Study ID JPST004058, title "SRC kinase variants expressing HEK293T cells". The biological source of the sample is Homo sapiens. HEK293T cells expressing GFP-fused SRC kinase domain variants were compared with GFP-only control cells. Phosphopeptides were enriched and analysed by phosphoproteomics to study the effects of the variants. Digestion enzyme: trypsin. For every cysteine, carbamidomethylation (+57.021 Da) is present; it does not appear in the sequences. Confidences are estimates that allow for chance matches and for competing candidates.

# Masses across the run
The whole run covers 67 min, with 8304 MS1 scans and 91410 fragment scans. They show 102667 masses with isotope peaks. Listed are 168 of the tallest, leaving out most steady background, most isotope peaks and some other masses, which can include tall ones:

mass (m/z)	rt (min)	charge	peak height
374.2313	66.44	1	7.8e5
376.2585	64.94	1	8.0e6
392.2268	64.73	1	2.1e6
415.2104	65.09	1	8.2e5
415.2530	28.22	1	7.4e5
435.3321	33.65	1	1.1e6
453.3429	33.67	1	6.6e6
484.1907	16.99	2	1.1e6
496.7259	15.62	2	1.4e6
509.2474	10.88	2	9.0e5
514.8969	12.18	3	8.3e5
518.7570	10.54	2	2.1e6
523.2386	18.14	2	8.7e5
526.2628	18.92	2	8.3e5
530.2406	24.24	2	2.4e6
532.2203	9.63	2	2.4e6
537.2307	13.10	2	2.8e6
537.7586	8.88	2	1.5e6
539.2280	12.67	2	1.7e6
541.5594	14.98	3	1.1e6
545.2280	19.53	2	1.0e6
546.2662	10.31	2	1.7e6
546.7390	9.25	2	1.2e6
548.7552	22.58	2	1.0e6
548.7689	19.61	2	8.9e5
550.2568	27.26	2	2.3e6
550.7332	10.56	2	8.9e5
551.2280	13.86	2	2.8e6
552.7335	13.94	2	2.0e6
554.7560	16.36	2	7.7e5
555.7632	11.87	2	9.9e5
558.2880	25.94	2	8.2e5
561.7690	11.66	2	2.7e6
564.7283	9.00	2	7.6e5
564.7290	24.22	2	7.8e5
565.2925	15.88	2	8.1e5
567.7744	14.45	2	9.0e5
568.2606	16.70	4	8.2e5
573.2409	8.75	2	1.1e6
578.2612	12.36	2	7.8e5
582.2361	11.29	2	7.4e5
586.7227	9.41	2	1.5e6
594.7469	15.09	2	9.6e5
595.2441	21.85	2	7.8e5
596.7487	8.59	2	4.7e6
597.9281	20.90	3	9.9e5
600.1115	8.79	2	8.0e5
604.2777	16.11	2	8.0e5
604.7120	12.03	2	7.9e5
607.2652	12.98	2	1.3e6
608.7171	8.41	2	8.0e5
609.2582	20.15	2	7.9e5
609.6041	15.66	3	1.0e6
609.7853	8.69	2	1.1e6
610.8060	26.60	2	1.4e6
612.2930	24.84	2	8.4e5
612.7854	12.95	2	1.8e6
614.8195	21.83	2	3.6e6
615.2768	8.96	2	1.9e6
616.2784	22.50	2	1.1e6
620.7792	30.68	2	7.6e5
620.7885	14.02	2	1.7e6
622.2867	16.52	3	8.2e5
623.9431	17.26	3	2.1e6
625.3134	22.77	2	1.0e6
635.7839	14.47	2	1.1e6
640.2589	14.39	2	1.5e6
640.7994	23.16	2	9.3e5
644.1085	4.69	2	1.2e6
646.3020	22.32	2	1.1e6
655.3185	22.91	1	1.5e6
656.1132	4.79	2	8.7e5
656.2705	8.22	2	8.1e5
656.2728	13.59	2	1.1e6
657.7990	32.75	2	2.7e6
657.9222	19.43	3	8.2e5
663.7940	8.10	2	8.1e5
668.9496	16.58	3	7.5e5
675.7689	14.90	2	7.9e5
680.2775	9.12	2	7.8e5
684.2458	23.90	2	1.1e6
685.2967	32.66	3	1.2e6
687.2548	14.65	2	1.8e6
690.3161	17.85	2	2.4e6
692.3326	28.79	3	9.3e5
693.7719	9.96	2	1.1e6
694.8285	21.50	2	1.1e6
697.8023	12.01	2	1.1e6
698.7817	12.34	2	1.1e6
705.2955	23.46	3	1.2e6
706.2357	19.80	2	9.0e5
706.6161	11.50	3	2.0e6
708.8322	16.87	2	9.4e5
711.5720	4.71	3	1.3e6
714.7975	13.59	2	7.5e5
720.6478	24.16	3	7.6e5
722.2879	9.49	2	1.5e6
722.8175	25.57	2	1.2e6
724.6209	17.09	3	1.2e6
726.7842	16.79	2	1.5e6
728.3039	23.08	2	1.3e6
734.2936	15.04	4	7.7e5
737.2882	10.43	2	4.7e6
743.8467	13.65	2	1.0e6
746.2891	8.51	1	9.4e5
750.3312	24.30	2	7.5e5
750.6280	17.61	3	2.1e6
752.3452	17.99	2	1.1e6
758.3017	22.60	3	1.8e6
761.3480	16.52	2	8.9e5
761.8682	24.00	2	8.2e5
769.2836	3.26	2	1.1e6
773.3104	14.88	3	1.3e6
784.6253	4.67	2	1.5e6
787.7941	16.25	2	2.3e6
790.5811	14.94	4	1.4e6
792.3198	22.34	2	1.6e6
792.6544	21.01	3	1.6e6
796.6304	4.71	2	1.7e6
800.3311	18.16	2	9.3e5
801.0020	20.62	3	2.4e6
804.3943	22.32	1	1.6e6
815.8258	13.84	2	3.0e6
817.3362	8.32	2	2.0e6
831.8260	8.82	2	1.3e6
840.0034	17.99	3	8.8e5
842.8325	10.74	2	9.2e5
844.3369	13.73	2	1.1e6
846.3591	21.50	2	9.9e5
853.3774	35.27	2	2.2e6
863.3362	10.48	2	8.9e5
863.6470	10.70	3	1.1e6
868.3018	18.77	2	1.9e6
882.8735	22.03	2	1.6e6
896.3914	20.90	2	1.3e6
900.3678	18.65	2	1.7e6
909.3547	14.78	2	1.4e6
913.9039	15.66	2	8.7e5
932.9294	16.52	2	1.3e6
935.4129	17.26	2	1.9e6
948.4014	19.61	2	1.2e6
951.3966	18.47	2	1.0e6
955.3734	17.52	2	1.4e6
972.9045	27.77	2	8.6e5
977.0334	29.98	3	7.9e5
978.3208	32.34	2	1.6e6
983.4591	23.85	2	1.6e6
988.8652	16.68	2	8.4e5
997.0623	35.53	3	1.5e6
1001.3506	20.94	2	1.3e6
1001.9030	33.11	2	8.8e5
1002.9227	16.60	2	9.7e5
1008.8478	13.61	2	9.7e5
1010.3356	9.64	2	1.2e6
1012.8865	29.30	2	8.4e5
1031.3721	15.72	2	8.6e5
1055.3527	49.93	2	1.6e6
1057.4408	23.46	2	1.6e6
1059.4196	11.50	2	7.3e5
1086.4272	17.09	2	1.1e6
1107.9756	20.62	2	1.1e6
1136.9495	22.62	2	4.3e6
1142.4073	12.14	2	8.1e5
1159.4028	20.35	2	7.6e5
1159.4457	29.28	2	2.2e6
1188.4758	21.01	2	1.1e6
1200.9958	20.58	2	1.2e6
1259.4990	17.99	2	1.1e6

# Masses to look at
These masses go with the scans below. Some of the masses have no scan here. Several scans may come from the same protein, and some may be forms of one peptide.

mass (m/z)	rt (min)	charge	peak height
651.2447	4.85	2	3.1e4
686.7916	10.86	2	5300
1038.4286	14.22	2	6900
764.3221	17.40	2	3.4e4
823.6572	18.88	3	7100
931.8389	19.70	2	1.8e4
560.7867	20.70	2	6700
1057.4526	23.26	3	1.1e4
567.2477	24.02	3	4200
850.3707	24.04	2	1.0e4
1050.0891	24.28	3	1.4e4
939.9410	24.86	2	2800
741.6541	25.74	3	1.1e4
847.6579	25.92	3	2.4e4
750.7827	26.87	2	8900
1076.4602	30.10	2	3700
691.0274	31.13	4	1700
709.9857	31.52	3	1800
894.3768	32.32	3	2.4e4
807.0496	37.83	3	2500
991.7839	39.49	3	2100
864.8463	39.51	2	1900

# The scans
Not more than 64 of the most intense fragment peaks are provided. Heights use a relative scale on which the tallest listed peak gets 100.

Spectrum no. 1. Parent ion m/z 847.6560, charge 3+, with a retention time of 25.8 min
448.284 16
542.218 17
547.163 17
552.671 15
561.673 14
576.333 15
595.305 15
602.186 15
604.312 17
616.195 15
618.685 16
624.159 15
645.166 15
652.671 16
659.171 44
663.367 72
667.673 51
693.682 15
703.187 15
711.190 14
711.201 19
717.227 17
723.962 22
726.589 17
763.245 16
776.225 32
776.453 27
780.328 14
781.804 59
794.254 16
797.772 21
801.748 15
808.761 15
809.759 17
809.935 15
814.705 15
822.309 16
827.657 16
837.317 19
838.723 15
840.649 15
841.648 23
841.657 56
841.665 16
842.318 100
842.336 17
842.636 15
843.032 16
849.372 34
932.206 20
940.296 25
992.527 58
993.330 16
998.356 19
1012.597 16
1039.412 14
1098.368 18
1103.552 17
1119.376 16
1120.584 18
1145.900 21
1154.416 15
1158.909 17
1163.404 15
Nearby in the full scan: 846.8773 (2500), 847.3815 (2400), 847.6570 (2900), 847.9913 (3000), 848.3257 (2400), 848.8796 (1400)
Candidate: DSHS(ph)S(ph)EEDEASSQTDLSQTISK (confidence 0.35); alternatively DS(ph)HSS(ph)EEDEASSQTDLSQTISK (confidence 0.30); alternatively DS(ph)HS(ph)SEEDEASSQTDLSQTISK (confidence 0.25)
Positional isomers that this scan does not fully resolve.
Ions assigned, taking the likeliest candidate:
663.37 y(6)
992.53 y(9)
841.66 precursor-H2O^3+
667.67 b(11)^2+
776.45 y(7)
1145.90 b(20)-NH3^2+
932.21 b(7)
998.36 b(18)-H3PO4^2+
1120.58 y(10)
1103.55 y(10)-NH3
604.31 y(11)^2+
618.69 b(11)-H3PO4^2+
576.33 y(5)
624.16 b(10)^2+
1154.42 b(20)^2+
595.31 y(11)-H2O^2+
711.19 b(12)^2+

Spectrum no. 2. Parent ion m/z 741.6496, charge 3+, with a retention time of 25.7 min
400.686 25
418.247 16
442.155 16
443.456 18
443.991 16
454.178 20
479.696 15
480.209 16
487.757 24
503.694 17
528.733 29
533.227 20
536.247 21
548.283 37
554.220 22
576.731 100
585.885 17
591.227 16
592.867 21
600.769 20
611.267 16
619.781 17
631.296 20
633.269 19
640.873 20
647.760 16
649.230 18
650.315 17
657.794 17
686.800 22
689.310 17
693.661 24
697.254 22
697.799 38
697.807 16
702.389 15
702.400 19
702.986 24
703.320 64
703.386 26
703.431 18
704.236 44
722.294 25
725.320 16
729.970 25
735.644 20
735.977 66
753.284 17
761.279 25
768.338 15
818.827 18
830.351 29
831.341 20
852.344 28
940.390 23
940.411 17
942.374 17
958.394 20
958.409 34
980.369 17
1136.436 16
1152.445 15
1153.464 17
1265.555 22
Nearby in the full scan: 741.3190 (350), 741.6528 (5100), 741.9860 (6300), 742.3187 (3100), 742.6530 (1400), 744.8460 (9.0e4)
Candidate: VNEHEQDGNELQTT(ph)PEFR (confidence 0.80); alternatively VNEHEQDGNELQT(ph)TPEFR (confidence 0.05)
Positional isomers that this scan does not fully resolve.
Ions assigned, taking the likeliest candidate:
576.73 b(10)^2+
735.98 precursor-NH3^3+
548.28 y(4)
958.41 y(7)
830.35 y(6)
852.34 b(7)
940.39 y(7)-H2O
1265.56 b(11)
536.25 y(8)^2+
735.64 precursor-H2O^3+
600.77 y(9)^2+
633.27 b(11)^2+
942.37 b(16)-H2O^2+
503.69 b(9)-NH3^2+
657.79 y(10)^2+
1152.45 b(10)
479.70 y(7)^2+

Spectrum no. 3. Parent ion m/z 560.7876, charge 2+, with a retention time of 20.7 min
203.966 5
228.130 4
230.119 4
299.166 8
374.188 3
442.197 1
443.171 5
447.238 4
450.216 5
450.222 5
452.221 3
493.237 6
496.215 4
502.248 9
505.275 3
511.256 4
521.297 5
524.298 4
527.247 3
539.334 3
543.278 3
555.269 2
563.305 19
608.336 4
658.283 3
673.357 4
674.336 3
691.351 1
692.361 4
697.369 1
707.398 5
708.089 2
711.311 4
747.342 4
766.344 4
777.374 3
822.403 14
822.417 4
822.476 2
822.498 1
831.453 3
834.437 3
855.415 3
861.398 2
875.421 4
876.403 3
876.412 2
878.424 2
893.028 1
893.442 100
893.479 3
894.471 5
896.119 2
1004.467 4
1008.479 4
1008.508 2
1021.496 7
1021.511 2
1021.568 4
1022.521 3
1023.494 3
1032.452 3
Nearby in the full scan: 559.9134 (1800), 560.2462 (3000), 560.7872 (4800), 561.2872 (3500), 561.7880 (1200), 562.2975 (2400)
Candidate: VQAMQISSEK (confidence 0.99)
Ions assigned:
893.44 y(8)
563.31 y(5)
822.40 y(7)
502.25 y(9)-H2O^2+
299.17 b(3)
1021.50 y(9)
450.22 y(4)
511.26 y(9)^2+
875.42 y(8)-H2O
228.13 b(2)
673.36 y(6)-H2O
1004.47 y(9)-NH3
674.34 y(6)-NH3
876.41 y(8)-NH3
691.35 y(6)

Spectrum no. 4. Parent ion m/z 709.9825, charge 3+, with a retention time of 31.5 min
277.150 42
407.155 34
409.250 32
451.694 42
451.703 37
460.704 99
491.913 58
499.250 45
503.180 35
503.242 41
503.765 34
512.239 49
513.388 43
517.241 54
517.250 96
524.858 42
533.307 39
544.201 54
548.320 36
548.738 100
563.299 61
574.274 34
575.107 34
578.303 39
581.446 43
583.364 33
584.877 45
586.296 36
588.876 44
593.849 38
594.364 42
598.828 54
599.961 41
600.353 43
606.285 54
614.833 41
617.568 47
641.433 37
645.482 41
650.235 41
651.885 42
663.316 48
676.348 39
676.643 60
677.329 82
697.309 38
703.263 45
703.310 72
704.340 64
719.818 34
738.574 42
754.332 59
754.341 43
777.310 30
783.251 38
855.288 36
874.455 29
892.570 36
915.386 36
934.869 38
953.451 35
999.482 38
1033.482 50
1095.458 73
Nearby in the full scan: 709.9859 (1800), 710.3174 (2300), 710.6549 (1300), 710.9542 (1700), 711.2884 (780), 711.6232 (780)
Candidate: AHVEHMQSLPEDPLETS(ph)K (confidence 0.70); alternatively AHVEHMQSLPEDPLET(ph)SK (confidence 0.20)
Positional isomers that this scan does not fully resolve.
Ions assigned, taking the likeliest candidate:
460.70 b(8)^2+
517.25 b(9)^2+
677.33 precursor-H3PO4^3+
1095.46 y(9)
703.31 y(12)-H2O^2+
544.20 y(4)
1033.48 b(9)
499.25 y(9)-H3PO4^2+
754.34 y(6)
451.70 b(8)-H2O^2+
574.27 b(5)

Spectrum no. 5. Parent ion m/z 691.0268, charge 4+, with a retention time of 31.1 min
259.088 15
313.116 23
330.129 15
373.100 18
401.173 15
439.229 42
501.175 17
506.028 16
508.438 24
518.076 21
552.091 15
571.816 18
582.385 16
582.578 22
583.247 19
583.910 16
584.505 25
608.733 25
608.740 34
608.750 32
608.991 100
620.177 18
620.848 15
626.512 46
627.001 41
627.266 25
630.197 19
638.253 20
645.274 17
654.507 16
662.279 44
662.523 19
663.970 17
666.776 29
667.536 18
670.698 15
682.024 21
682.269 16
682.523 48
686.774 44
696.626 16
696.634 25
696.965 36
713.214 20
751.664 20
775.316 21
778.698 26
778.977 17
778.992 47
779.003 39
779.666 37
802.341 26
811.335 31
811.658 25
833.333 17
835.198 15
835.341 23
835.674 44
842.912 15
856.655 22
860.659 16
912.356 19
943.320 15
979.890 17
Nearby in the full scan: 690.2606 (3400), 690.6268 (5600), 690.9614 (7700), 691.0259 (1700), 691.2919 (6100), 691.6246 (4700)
Candidate: EEATY(ph)GVWAERDS(ph)DDERPSFGGK (confidence 0.35); alternatively EEAT(ph)YGVWAERDS(ph)DDERPSFGGK (confidence 0.30); alternatively EEAT(ph)Y(ph)GVWAERDSDDERPSFGGK (confidence 0.20)
Positional isomers that this scan does not fully resolve.
Ions assigned, taking the likeliest candidate:
686.77 b(11)^2+
439.23 y(8)^2+
696.97 y(18)^3+ 13C
608.74 y(20)^4+
811.34 y(20)^3+
696.63 y(18)^3+
582.58 y(15)^3+
713.21 b(6)-H2O
330.13 b(3)
259.09 b(2)

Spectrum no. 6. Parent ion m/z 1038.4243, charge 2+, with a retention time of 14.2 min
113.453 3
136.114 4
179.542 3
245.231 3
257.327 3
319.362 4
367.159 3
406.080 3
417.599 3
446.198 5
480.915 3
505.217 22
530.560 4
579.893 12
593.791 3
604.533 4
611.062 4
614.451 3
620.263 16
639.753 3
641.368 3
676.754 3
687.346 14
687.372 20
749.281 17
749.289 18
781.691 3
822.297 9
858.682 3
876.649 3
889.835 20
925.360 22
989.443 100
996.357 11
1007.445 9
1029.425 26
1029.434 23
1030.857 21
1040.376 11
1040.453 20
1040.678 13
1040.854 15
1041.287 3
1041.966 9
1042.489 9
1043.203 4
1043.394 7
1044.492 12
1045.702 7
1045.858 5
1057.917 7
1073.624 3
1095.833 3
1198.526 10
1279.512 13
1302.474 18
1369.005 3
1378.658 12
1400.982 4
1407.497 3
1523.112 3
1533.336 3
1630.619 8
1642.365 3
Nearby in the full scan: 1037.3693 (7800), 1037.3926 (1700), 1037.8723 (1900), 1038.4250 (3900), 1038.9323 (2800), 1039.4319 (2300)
Candidate: VQAM(ox)QISS(ph)EKEEDDNEK (confidence 0.70); alternatively VQAM(ox)QIS(ph)SEKEEDDNEK (confidence 0.20)
Positional isomers that this scan does not fully resolve.
Ions assigned, taking the likeliest candidate:
989.44 precursor-H3PO4^2+
1029.43 precursor-H2O^2+
505.22 y(4)
749.29 y(6)
1302.47 y(10)
620.26 y(5)
687.35 b(6)
1198.53 b(10)
1630.62 y(13)
446.20 b(4)

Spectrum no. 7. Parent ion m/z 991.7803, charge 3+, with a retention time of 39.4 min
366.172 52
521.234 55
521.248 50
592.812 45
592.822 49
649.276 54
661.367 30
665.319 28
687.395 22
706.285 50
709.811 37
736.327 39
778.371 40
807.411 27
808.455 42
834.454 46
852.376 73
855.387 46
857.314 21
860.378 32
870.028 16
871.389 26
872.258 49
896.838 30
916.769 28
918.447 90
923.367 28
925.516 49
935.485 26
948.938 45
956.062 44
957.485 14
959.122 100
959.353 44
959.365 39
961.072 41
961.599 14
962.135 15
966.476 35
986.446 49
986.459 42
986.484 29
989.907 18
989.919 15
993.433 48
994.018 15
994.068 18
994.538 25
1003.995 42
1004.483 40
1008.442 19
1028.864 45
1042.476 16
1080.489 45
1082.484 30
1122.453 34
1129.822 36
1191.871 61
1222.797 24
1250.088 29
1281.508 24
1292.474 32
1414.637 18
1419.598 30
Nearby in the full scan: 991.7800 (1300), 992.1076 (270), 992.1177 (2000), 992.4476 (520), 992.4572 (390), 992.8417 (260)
Candidate: EVHDELEDLPSPPPPLS(ph)PPPTTS(ph)PHK (confidence 0.70); alternatively EVHDELEDLPSPPPPLS(ph)PPPTT(ph)SPHK (confidence 0.05); alternatively EVHDELEDLPSPPPPLS(ph)PPPT(ph)TSPHK (confidence 0.05)
Positional isomers that this scan does not fully resolve.
Ions assigned, taking the likeliest candidate:
959.12 precursor-H3PO4^3+
852.38 b(7)
649.28 y(5)
366.17 b(3)
521.25 y(9)^2+
855.39 y(15)^2+
1080.49 b(9)
778.37 b(14)^2+
709.81 y(12)^2+
966.48 b(18)-H3PO4^2+

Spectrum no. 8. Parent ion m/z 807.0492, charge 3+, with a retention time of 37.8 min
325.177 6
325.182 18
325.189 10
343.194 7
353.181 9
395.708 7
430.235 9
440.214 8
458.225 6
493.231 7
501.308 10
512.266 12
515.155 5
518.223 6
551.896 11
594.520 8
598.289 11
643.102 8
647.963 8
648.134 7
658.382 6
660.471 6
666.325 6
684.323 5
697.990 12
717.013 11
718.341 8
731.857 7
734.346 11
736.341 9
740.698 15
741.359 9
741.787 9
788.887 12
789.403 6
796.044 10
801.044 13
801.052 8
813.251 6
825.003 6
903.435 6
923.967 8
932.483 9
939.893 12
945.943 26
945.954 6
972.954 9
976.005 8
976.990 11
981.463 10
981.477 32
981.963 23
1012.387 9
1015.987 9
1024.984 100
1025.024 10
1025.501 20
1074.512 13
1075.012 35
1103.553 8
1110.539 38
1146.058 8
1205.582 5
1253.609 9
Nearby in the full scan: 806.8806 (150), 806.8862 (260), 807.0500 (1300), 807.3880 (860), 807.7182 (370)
Candidate: EAAVSASDILQESAIHS(ph)PGTVEK (confidence 0.50); alternatively EAAVSASDILQES(ph)AIHSPGTVEK (confidence 0.05)
Positional isomers that this scan does not fully resolve.
Ions assigned, taking the likeliest candidate:
1024.98 y(19)^2+
945.94 y(17)^2+
981.96 y(18)^2+ 13C
1074.51 y(20)^2+
801.04 precursor-H2O^3+
598.29 b(7)-H2O
981.46 y(18)^2+
353.18 b(4)-H2O
932.48 y(18)-H3PO4^2+
972.95 y(18)-NH3^2+
440.21 b(5)-H2O
458.23 b(5)

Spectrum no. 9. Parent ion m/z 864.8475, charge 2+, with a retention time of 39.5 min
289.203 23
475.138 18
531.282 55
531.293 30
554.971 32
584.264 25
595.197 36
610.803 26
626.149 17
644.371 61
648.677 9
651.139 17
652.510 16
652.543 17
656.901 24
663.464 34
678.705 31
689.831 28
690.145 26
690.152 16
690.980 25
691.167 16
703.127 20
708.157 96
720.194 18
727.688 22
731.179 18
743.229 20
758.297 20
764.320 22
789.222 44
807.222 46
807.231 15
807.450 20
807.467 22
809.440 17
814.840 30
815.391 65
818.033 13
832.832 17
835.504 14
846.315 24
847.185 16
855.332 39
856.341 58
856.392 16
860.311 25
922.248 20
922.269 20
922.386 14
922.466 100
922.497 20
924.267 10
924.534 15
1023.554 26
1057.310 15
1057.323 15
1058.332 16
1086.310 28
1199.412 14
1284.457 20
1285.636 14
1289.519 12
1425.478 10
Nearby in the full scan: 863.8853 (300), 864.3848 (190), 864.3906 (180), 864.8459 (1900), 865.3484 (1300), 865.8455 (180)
Candidate: SDY(ph)DM(ox)VDYLNELR (confidence 0.85)
Ions assigned:
922.47 y(7)
708.16 b(5)
644.37 y(5)
856.34 precursor-NH3^2+
789.22 b(6)-H2O
531.29 y(4)
690.15 b(5)-H2O
743.23 b(6)-CH4SO
807.45 y(6)
922.25 b(7)
807.23 b(6)

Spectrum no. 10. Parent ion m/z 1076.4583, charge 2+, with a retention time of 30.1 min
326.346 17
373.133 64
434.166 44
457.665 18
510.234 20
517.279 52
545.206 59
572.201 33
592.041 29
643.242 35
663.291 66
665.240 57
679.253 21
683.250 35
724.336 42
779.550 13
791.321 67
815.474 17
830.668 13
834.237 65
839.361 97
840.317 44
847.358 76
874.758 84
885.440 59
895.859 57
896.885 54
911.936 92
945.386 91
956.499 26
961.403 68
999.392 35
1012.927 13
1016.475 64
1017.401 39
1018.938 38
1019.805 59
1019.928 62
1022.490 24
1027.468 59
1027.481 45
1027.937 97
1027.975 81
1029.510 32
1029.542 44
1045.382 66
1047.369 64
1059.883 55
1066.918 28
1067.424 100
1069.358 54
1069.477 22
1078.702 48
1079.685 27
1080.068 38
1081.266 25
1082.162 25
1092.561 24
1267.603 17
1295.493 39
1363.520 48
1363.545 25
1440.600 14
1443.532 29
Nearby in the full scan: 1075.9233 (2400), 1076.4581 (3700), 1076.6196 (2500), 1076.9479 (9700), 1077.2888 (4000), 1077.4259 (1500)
Candidate: (pyro)-QAQQERDELADEIANSS(ph)GK (confidence 0.30); alternatively (pyro)-QAQQERDELADEIANS(ph)SGK (confidence 0.30)
Positional isomers that this scan does not fully resolve.
Ions assigned, taking the likeliest candidate:
839.36 b(7)
1027.98 precursor-H3PO4^2+ 13C
1027.48 precursor-H3PO4^2+
724.34 b(6)
643.24 y(6)
572.20 y(5)

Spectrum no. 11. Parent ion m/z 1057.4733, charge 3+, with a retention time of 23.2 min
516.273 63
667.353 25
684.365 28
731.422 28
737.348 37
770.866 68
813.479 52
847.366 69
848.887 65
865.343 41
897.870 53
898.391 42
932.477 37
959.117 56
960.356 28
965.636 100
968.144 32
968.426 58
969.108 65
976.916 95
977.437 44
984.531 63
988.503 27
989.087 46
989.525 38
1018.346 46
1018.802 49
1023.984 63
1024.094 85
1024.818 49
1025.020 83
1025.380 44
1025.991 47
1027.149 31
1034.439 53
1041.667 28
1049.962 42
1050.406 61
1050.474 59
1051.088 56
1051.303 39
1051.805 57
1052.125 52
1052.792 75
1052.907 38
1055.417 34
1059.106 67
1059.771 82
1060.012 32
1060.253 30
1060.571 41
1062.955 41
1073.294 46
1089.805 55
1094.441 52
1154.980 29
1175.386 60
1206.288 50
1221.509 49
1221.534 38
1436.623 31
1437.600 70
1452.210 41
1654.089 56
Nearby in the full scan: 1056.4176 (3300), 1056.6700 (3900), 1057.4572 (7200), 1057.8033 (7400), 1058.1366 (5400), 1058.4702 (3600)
Candidate: AVGAQASVGSRS(ph)EGEGEAASADDGSLNTSGAGPK (confidence 0.20); alternatively AVGAQASVGSRSEGEGEAAS(ph)ADDGSLNTSGAGPK (confidence 0.20); alternatively AVGAQASVGS(ph)RSEGEGEAASADDGSLNTSGAGPK (confidence 0.15); alternatively AVGAQAS(ph)VGSRSEGEGEAASADDGSLNTSGAGPK (confidence 0.05)
Positional isomers that this scan does not fully resolve.
Ions assigned, taking the likeliest candidate:
976.92 b(21)^2+
848.89 b(19)-H3PO4^2+
516.27 y(6)
984.53 b(11)
968.43 b(21)-NH3^2+
1051.81 precursor-NH3^3+
897.87 b(19)^2+
1034.44 b(22)^2+
1024.82 precursor-H3PO4^3+
1436.62 y(30)^2+
1154.98 b(25)-H2O^2+
684.37 b(8)
988.50 y(11)
667.35 b(8)-NH3

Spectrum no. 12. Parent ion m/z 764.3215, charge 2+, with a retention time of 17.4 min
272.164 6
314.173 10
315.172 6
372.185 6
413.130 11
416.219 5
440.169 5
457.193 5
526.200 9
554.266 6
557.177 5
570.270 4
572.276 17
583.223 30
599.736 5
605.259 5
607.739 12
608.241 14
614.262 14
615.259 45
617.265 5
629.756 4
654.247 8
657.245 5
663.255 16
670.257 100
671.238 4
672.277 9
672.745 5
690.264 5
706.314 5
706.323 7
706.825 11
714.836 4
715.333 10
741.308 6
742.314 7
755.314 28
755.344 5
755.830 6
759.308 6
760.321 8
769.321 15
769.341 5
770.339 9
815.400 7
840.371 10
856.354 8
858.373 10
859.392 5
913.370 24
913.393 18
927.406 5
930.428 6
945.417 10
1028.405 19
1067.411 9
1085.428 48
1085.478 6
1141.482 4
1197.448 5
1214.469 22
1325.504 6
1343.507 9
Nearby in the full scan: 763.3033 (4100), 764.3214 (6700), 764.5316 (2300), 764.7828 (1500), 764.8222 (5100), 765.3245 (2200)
Candidate: ALEEGDGSVSGSS(ph)PR (confidence 0.80); alternatively ALEEGDGSVSGS(ph)SPR (confidence 0.20)
Positional isomers that this scan does not fully resolve.
Ions assigned, taking the likeliest candidate:
670.26 y(6)
1085.43 y(11)
615.26 b(6)
583.22 y(5)
755.31 precursor-H2O^2+
913.37 y(9)
1214.47 y(12)
1028.41 y(10)
572.28 y(6)-H3PO4
663.26 y(13)-H2O^2+
769.32 y(7)
608.24 y(12)^2+ 13C
607.74 y(12)^2+
314.17 b(3)
840.37 b(9)-H2O
715.33 precursor-H3PO4^2+
858.37 b(9)
945.42 b(10)
1343.51 y(13)
672.28 b(7)
1067.41 y(11)-H2O
526.20 y(4)
856.35 y(8)
815.40 y(9)-H3PO4
930.43 y(10)-H3PO4
741.31 b(8)-H2O
759.31 b(8)
1325.50 y(13)-H2O
927.41 b(10)-H2O
457.19 y(9)^2+
1197.45 y(12)-NH3

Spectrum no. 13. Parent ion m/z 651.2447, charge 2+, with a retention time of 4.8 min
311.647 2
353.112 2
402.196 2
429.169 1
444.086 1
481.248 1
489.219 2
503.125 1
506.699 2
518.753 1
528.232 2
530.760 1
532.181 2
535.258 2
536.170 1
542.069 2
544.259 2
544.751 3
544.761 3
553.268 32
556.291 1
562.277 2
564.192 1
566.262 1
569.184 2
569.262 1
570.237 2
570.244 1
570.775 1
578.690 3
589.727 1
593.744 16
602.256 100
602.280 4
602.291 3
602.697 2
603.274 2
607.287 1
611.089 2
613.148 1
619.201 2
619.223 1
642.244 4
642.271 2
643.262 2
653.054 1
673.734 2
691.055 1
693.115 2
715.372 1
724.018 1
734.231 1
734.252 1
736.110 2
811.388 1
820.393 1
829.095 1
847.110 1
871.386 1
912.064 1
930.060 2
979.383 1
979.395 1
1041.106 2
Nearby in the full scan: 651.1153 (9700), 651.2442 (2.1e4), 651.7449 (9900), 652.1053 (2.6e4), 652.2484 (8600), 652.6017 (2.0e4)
Candidate: S(ph)RS(ph)KDEYEK (confidence 0.85); alternatively S(ph)RSKDEY(ph)EK (confidence 0.05)
Positional isomers that this scan does not fully resolve.
Ions assigned, taking the likeliest candidate:
602.26 precursor-H3PO4^2+
642.24 precursor-H2O^2+
619.20 b(4)
569.18 b(8)-H2O^2+
518.75 y(8)-H3PO4^2+
811.39 y(6)
734.23 b(5)

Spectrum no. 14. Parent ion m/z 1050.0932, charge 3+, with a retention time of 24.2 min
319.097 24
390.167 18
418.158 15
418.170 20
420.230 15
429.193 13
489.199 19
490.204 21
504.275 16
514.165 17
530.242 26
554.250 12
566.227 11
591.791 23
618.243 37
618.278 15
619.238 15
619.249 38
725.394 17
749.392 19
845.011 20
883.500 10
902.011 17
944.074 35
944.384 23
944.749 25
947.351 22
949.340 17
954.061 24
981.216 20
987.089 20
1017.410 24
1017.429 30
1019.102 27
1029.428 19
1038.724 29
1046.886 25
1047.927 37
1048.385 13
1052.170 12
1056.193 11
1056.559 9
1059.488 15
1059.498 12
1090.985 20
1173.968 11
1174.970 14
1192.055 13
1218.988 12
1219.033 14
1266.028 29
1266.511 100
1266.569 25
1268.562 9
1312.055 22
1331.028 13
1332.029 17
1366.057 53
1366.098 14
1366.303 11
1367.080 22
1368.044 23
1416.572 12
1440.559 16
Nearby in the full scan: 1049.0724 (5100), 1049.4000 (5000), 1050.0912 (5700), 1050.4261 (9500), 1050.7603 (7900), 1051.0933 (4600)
Candidate: (ac)-M(ox)EVAEPSS(ph)PTEEEEEEEEHSAEPRPR (confidence 0.30); alternatively (ac)-M(ox)EVAEPSSPTEEEEEEEEHS(ph)AEPRPR (confidence 0.25)
Positional isomers that this scan does not fully resolve.
Ions assigned, taking the likeliest candidate:
1366.06 y(23)^2+
618.24 b(5)
1017.43 precursor-H3PO4^3+
1266.03 y(21)^2+
319.10 b(2)
418.17 b(3)
489.20 b(4)
390.17 a(3)
725.39 y(6)
1048.39 b(9)-H2O
554.25 b(5)-CH4SO
1173.97 y(19)^2+

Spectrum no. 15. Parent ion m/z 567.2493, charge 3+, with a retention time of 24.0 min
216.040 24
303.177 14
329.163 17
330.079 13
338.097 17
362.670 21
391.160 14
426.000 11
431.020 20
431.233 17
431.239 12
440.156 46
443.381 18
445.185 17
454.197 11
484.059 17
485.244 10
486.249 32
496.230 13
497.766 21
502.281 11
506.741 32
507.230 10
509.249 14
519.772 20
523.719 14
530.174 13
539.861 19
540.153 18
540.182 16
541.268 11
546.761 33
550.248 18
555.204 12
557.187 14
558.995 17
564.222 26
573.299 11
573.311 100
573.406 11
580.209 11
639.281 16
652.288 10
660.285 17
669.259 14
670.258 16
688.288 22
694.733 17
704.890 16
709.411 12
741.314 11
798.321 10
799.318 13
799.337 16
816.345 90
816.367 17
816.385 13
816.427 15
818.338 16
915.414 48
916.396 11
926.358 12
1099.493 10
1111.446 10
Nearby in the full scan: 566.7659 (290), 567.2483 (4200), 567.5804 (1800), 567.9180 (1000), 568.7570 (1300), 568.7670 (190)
Candidate: LDDQESPVY(ph)AAQQR (confidence 0.99)
Ions assigned:
573.31 y(5)
816.35 y(6)
915.41 y(7)
506.74 y(8)^2+
688.29 b(6)
550.25 y(9)^2+
660.29 a(6)
670.26 b(6)-H2O
303.18 y(2)
799.32 y(6)-NH3
431.24 y(3)
454.20 b(4)-H2O
502.28 y(4)
485.24 y(4)-NH3
1099.49 y(9)

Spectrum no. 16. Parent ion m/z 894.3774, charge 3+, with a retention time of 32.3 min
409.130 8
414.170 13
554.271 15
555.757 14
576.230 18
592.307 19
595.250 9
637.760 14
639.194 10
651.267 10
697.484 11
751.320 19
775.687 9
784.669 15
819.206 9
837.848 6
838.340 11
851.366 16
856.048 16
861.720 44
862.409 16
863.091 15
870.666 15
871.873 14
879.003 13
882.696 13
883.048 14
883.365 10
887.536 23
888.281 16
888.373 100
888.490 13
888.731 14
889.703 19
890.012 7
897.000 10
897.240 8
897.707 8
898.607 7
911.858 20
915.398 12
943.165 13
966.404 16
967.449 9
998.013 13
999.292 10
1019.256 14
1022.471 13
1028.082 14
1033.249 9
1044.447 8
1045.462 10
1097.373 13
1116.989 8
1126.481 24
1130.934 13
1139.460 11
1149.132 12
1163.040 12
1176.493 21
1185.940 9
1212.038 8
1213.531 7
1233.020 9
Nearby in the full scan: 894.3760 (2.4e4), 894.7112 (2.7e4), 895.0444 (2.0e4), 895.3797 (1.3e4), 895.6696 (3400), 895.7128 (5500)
Candidate: EEATYGVWAERDS(ph)DDERPSFGGK (confidence 0.75); alternatively EEATYGVWAERDSDDERPS(ph)FGGK (confidence 0.15)
Positional isomers that this scan does not fully resolve.
Ions assigned, taking the likeliest candidate:
888.37 precursor-H2O^3+
861.72 precursor-H3PO4^3+
1176.49 y(20)^2+
592.31 y(6)
576.23 b(5)-H2O
966.40 y(16)^2+
851.37 y(22)^3+
784.67 y(20)^3+
637.76 y(11)^2+
1163.04 y(21)-H3PO4^2+
651.27 b(6)
1116.99 y(19)-H2O^2+
1212.04 y(21)^2+
1044.45 y(18)^2+
837.85 y(14)^2+

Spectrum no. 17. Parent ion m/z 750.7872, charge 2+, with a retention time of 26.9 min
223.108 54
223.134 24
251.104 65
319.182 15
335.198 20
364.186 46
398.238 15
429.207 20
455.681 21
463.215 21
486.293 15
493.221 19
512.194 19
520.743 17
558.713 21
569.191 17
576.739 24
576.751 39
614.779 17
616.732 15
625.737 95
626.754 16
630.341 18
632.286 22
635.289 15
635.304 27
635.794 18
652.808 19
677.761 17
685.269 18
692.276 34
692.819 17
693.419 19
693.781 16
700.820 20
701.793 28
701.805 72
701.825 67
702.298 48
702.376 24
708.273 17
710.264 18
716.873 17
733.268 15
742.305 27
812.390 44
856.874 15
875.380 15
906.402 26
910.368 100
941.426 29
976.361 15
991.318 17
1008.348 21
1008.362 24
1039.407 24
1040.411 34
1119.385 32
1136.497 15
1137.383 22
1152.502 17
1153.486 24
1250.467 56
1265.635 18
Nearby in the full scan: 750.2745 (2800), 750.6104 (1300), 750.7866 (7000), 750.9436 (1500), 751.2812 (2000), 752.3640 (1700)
Candidate: SYLEGS(ph)S(ph)DNQLK (confidence 0.90)
Ions assigned:
910.37 y(8)-H3PO4
625.74 y(10)^2+
251.10 b(2)
1250.47 y(10)
223.11 a(2)
364.19 b(3)
576.75 y(10)-H3PO4^2+
1119.39 y(9)-H2O
701.79 precursor-H3PO4^2+
1039.41 y(9)-H3PO4
1137.38 y(9)
1008.35 y(8)
463.22 internal YLEG
455.68 y(8)-H3PO4^2+
493.22 b(4)
569.19 y(9)^2+
1152.50 y(10)-H3PO4
991.32 y(8)-NH3
616.73 y(10)-H2O^2+

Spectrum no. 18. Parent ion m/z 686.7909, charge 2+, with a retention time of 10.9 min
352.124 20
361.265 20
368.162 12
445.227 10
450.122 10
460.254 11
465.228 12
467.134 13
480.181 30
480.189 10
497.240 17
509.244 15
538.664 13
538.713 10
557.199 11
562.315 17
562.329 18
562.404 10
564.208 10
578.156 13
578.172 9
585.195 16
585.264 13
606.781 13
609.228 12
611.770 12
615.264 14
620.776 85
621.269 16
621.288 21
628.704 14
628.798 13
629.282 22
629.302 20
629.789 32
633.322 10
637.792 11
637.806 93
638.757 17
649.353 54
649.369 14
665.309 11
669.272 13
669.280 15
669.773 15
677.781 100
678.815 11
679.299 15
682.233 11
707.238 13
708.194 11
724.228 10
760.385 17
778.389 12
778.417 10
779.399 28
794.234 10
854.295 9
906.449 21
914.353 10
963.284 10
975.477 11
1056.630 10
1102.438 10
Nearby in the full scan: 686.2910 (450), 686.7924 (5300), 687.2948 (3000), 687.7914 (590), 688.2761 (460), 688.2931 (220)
Candidate: QGNS(ph)QESSNTIK (confidence 0.99)
Ions assigned:
677.78 precursor-H2O^2+
637.81 precursor-H3PO4^2+
649.35 y(6)
906.45 y(8)
562.32 y(5)
760.39 y(7)-H2O
467.13 b(4)
578.16 b(5)-NH3
778.39 y(7)
975.48 y(9)-H3PO4
914.35 b(9)-H3PO4
794.23 b(7)-NH3
724.23 b(6)

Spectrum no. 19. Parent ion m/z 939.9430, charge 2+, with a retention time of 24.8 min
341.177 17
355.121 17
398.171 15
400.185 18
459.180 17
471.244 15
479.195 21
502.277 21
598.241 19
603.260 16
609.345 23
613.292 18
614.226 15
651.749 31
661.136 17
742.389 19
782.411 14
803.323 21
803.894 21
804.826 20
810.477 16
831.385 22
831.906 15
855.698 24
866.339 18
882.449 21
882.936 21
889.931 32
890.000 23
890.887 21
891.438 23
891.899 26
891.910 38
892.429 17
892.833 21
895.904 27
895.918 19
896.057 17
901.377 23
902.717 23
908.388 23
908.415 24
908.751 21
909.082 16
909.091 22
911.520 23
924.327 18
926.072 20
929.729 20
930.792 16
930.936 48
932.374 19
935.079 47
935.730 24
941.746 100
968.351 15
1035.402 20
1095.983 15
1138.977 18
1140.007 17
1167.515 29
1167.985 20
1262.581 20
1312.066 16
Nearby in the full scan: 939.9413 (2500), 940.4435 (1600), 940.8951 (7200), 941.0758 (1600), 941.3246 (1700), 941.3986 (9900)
Candidate: KPVTVSPTTPTS(ph)PTEGEA (confidence 0.30); alternatively KPVTVSPTTPT(ph)SPTEGEA (confidence 0.10)
Positional isomers that this scan does not fully resolve.
Ions assigned, taking the likeliest candidate:
930.94 precursor-H2O^2+
911.52 b(9)
603.26 y(6)
810.48 b(8)
968.35 y(9)

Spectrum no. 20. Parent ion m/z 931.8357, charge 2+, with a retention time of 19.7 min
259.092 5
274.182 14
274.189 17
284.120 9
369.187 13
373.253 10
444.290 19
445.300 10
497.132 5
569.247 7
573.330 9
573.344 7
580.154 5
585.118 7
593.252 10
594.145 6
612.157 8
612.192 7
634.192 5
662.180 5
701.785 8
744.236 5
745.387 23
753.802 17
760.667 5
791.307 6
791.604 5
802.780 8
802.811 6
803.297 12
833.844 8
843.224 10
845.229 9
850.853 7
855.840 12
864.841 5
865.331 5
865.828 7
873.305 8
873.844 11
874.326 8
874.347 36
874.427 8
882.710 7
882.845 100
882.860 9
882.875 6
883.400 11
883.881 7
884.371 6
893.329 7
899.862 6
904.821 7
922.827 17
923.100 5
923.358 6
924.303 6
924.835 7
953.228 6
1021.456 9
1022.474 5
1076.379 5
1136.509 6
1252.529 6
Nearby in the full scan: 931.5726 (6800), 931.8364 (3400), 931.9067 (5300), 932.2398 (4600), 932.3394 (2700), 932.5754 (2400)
Candidate: EEAS(ph)DDDM(ox)EGDEAVVR (confidence 0.99)
Ions assigned:
882.85 precursor-H3PO4^2+
745.39 y(7)
444.29 y(4)
922.83 precursor-H2O^2+
753.80 y(14)-H3PO4^2+
274.19 y(2)
373.25 y(3)
573.33 y(5)
1021.46 y(9)
612.16 b(5)
874.43 y(8)
802.78 y(14)^2+
594.15 b(5)-H2O
1136.51 y(10)
259.09 b(2)
497.13 b(4)
744.24 b(7)-H3PO4

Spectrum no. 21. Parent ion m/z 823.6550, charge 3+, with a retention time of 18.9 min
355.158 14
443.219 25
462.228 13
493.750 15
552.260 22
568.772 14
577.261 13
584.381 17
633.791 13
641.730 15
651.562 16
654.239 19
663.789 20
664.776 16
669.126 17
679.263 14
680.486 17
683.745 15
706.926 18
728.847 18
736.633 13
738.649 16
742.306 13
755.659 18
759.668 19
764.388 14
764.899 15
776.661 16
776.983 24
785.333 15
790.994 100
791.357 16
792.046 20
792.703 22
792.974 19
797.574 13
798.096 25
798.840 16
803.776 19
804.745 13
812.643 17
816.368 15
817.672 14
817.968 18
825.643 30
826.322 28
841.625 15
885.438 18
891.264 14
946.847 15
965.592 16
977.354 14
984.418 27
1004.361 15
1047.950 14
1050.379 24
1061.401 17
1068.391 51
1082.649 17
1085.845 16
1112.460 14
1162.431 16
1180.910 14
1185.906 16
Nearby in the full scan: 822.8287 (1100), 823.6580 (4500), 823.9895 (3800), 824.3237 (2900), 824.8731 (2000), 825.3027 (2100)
Candidate: YGLQDSDEEEEEHPS(ph)KTS(ph)TK (confidence 0.25); alternatively YGLQDSDEEEEEHPS(ph)KT(ph)STK (confidence 0.10); alternatively YGLQDSDEEEEEHPS(ph)KTST(ph)K (confidence 0.10)
Positional isomers that this scan does not fully resolve.
Ions assigned, taking the likeliest candidate:
790.99 precursor-H3PO4^3+
1068.39 y(17)^2+
817.97 precursor-NH3^3+
1004.36 y(16)^2+
946.85 y(15)^2+
577.26 b(5)

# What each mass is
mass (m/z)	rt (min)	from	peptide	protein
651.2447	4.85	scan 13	S(ph)RS(ph)KDEYEK (site uncertain)	SRSF6
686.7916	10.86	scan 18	QGNS(ph)QESSNTIK	BRIP1
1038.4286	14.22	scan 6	VQAM(ox)QISS(ph)EKEEDDNEK (site uncertain)	CDV3
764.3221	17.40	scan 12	ALEEGDGSVSGSS(ph)PR (site uncertain)	FNBP4
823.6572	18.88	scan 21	YGLQDSDEEEEEHPS(ph)KTS(ph)TK (only a guess)	NUP98, if the peptide is right
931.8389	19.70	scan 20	EEAS(ph)DDDM(ox)EGDEAVVR	SNRNP200
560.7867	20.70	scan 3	VQAMQISSEK	CDV3
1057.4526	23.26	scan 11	AVGAQASVGSRS(ph)EGEGEAASADDGSLNTSGAGPK (only a guess)	BABAM1, if the peptide is right
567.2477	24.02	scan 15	LDDQESPVY(ph)AAQQR	SIN3A
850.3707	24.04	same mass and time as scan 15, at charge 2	LDDQESPVY(ph)AAQQR	SIN3A
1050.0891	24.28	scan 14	(ac)-M(ox)EVAEPSS(ph)PTEEEEEEEEHSAEPRPR (only a guess)	BABAM1, if the peptide is right
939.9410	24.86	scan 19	KPVTVSPTTPTS(ph)PTEGEA (only a guess)	DYNC1LI1, if the peptide is right
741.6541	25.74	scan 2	VNEHEQDGNELQTT(ph)PEFR (site uncertain)	CUSTOS
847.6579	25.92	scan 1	DSHS(ph)S(ph)EEDEASSQTDLSQTISK (site uncertain)	TOR1AIP1
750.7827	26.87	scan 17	SYLEGS(ph)S(ph)DNQLK	DDX20
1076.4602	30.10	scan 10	(pyro)-QAQQERDELADEIANSS(ph)GK (only a guess)	MYH9, if the peptide is right
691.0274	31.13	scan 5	EEATY(ph)GVWAERDS(ph)DDERPSFGGK (only a guess)	TFIP11, if the peptide is right
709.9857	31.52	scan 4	AHVEHMQSLPEDPLETS(ph)K (site uncertain)	PRDM2
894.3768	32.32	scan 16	EEATYGVWAERDS(ph)DDERPSFGGK (site uncertain)	TFIP11
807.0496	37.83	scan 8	EAAVSASDILQESAIHS(ph)PGTVEK (uncertain)	CUSTOS, if the peptide is right
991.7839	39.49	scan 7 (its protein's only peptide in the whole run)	EVHDELEDLPSPPPPLS(ph)PPPTTS(ph)PHK (site uncertain)	GPHN (rests on one peptide)
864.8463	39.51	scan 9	SDY(ph)DM(ox)VDYLNELR	KPNB1

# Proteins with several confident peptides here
- Scans 3 and 6: 2 peptides of Protein CDV3 homolog (CDV3, Q9UKY7). These scans cover residues 100-116 of its 258 residues.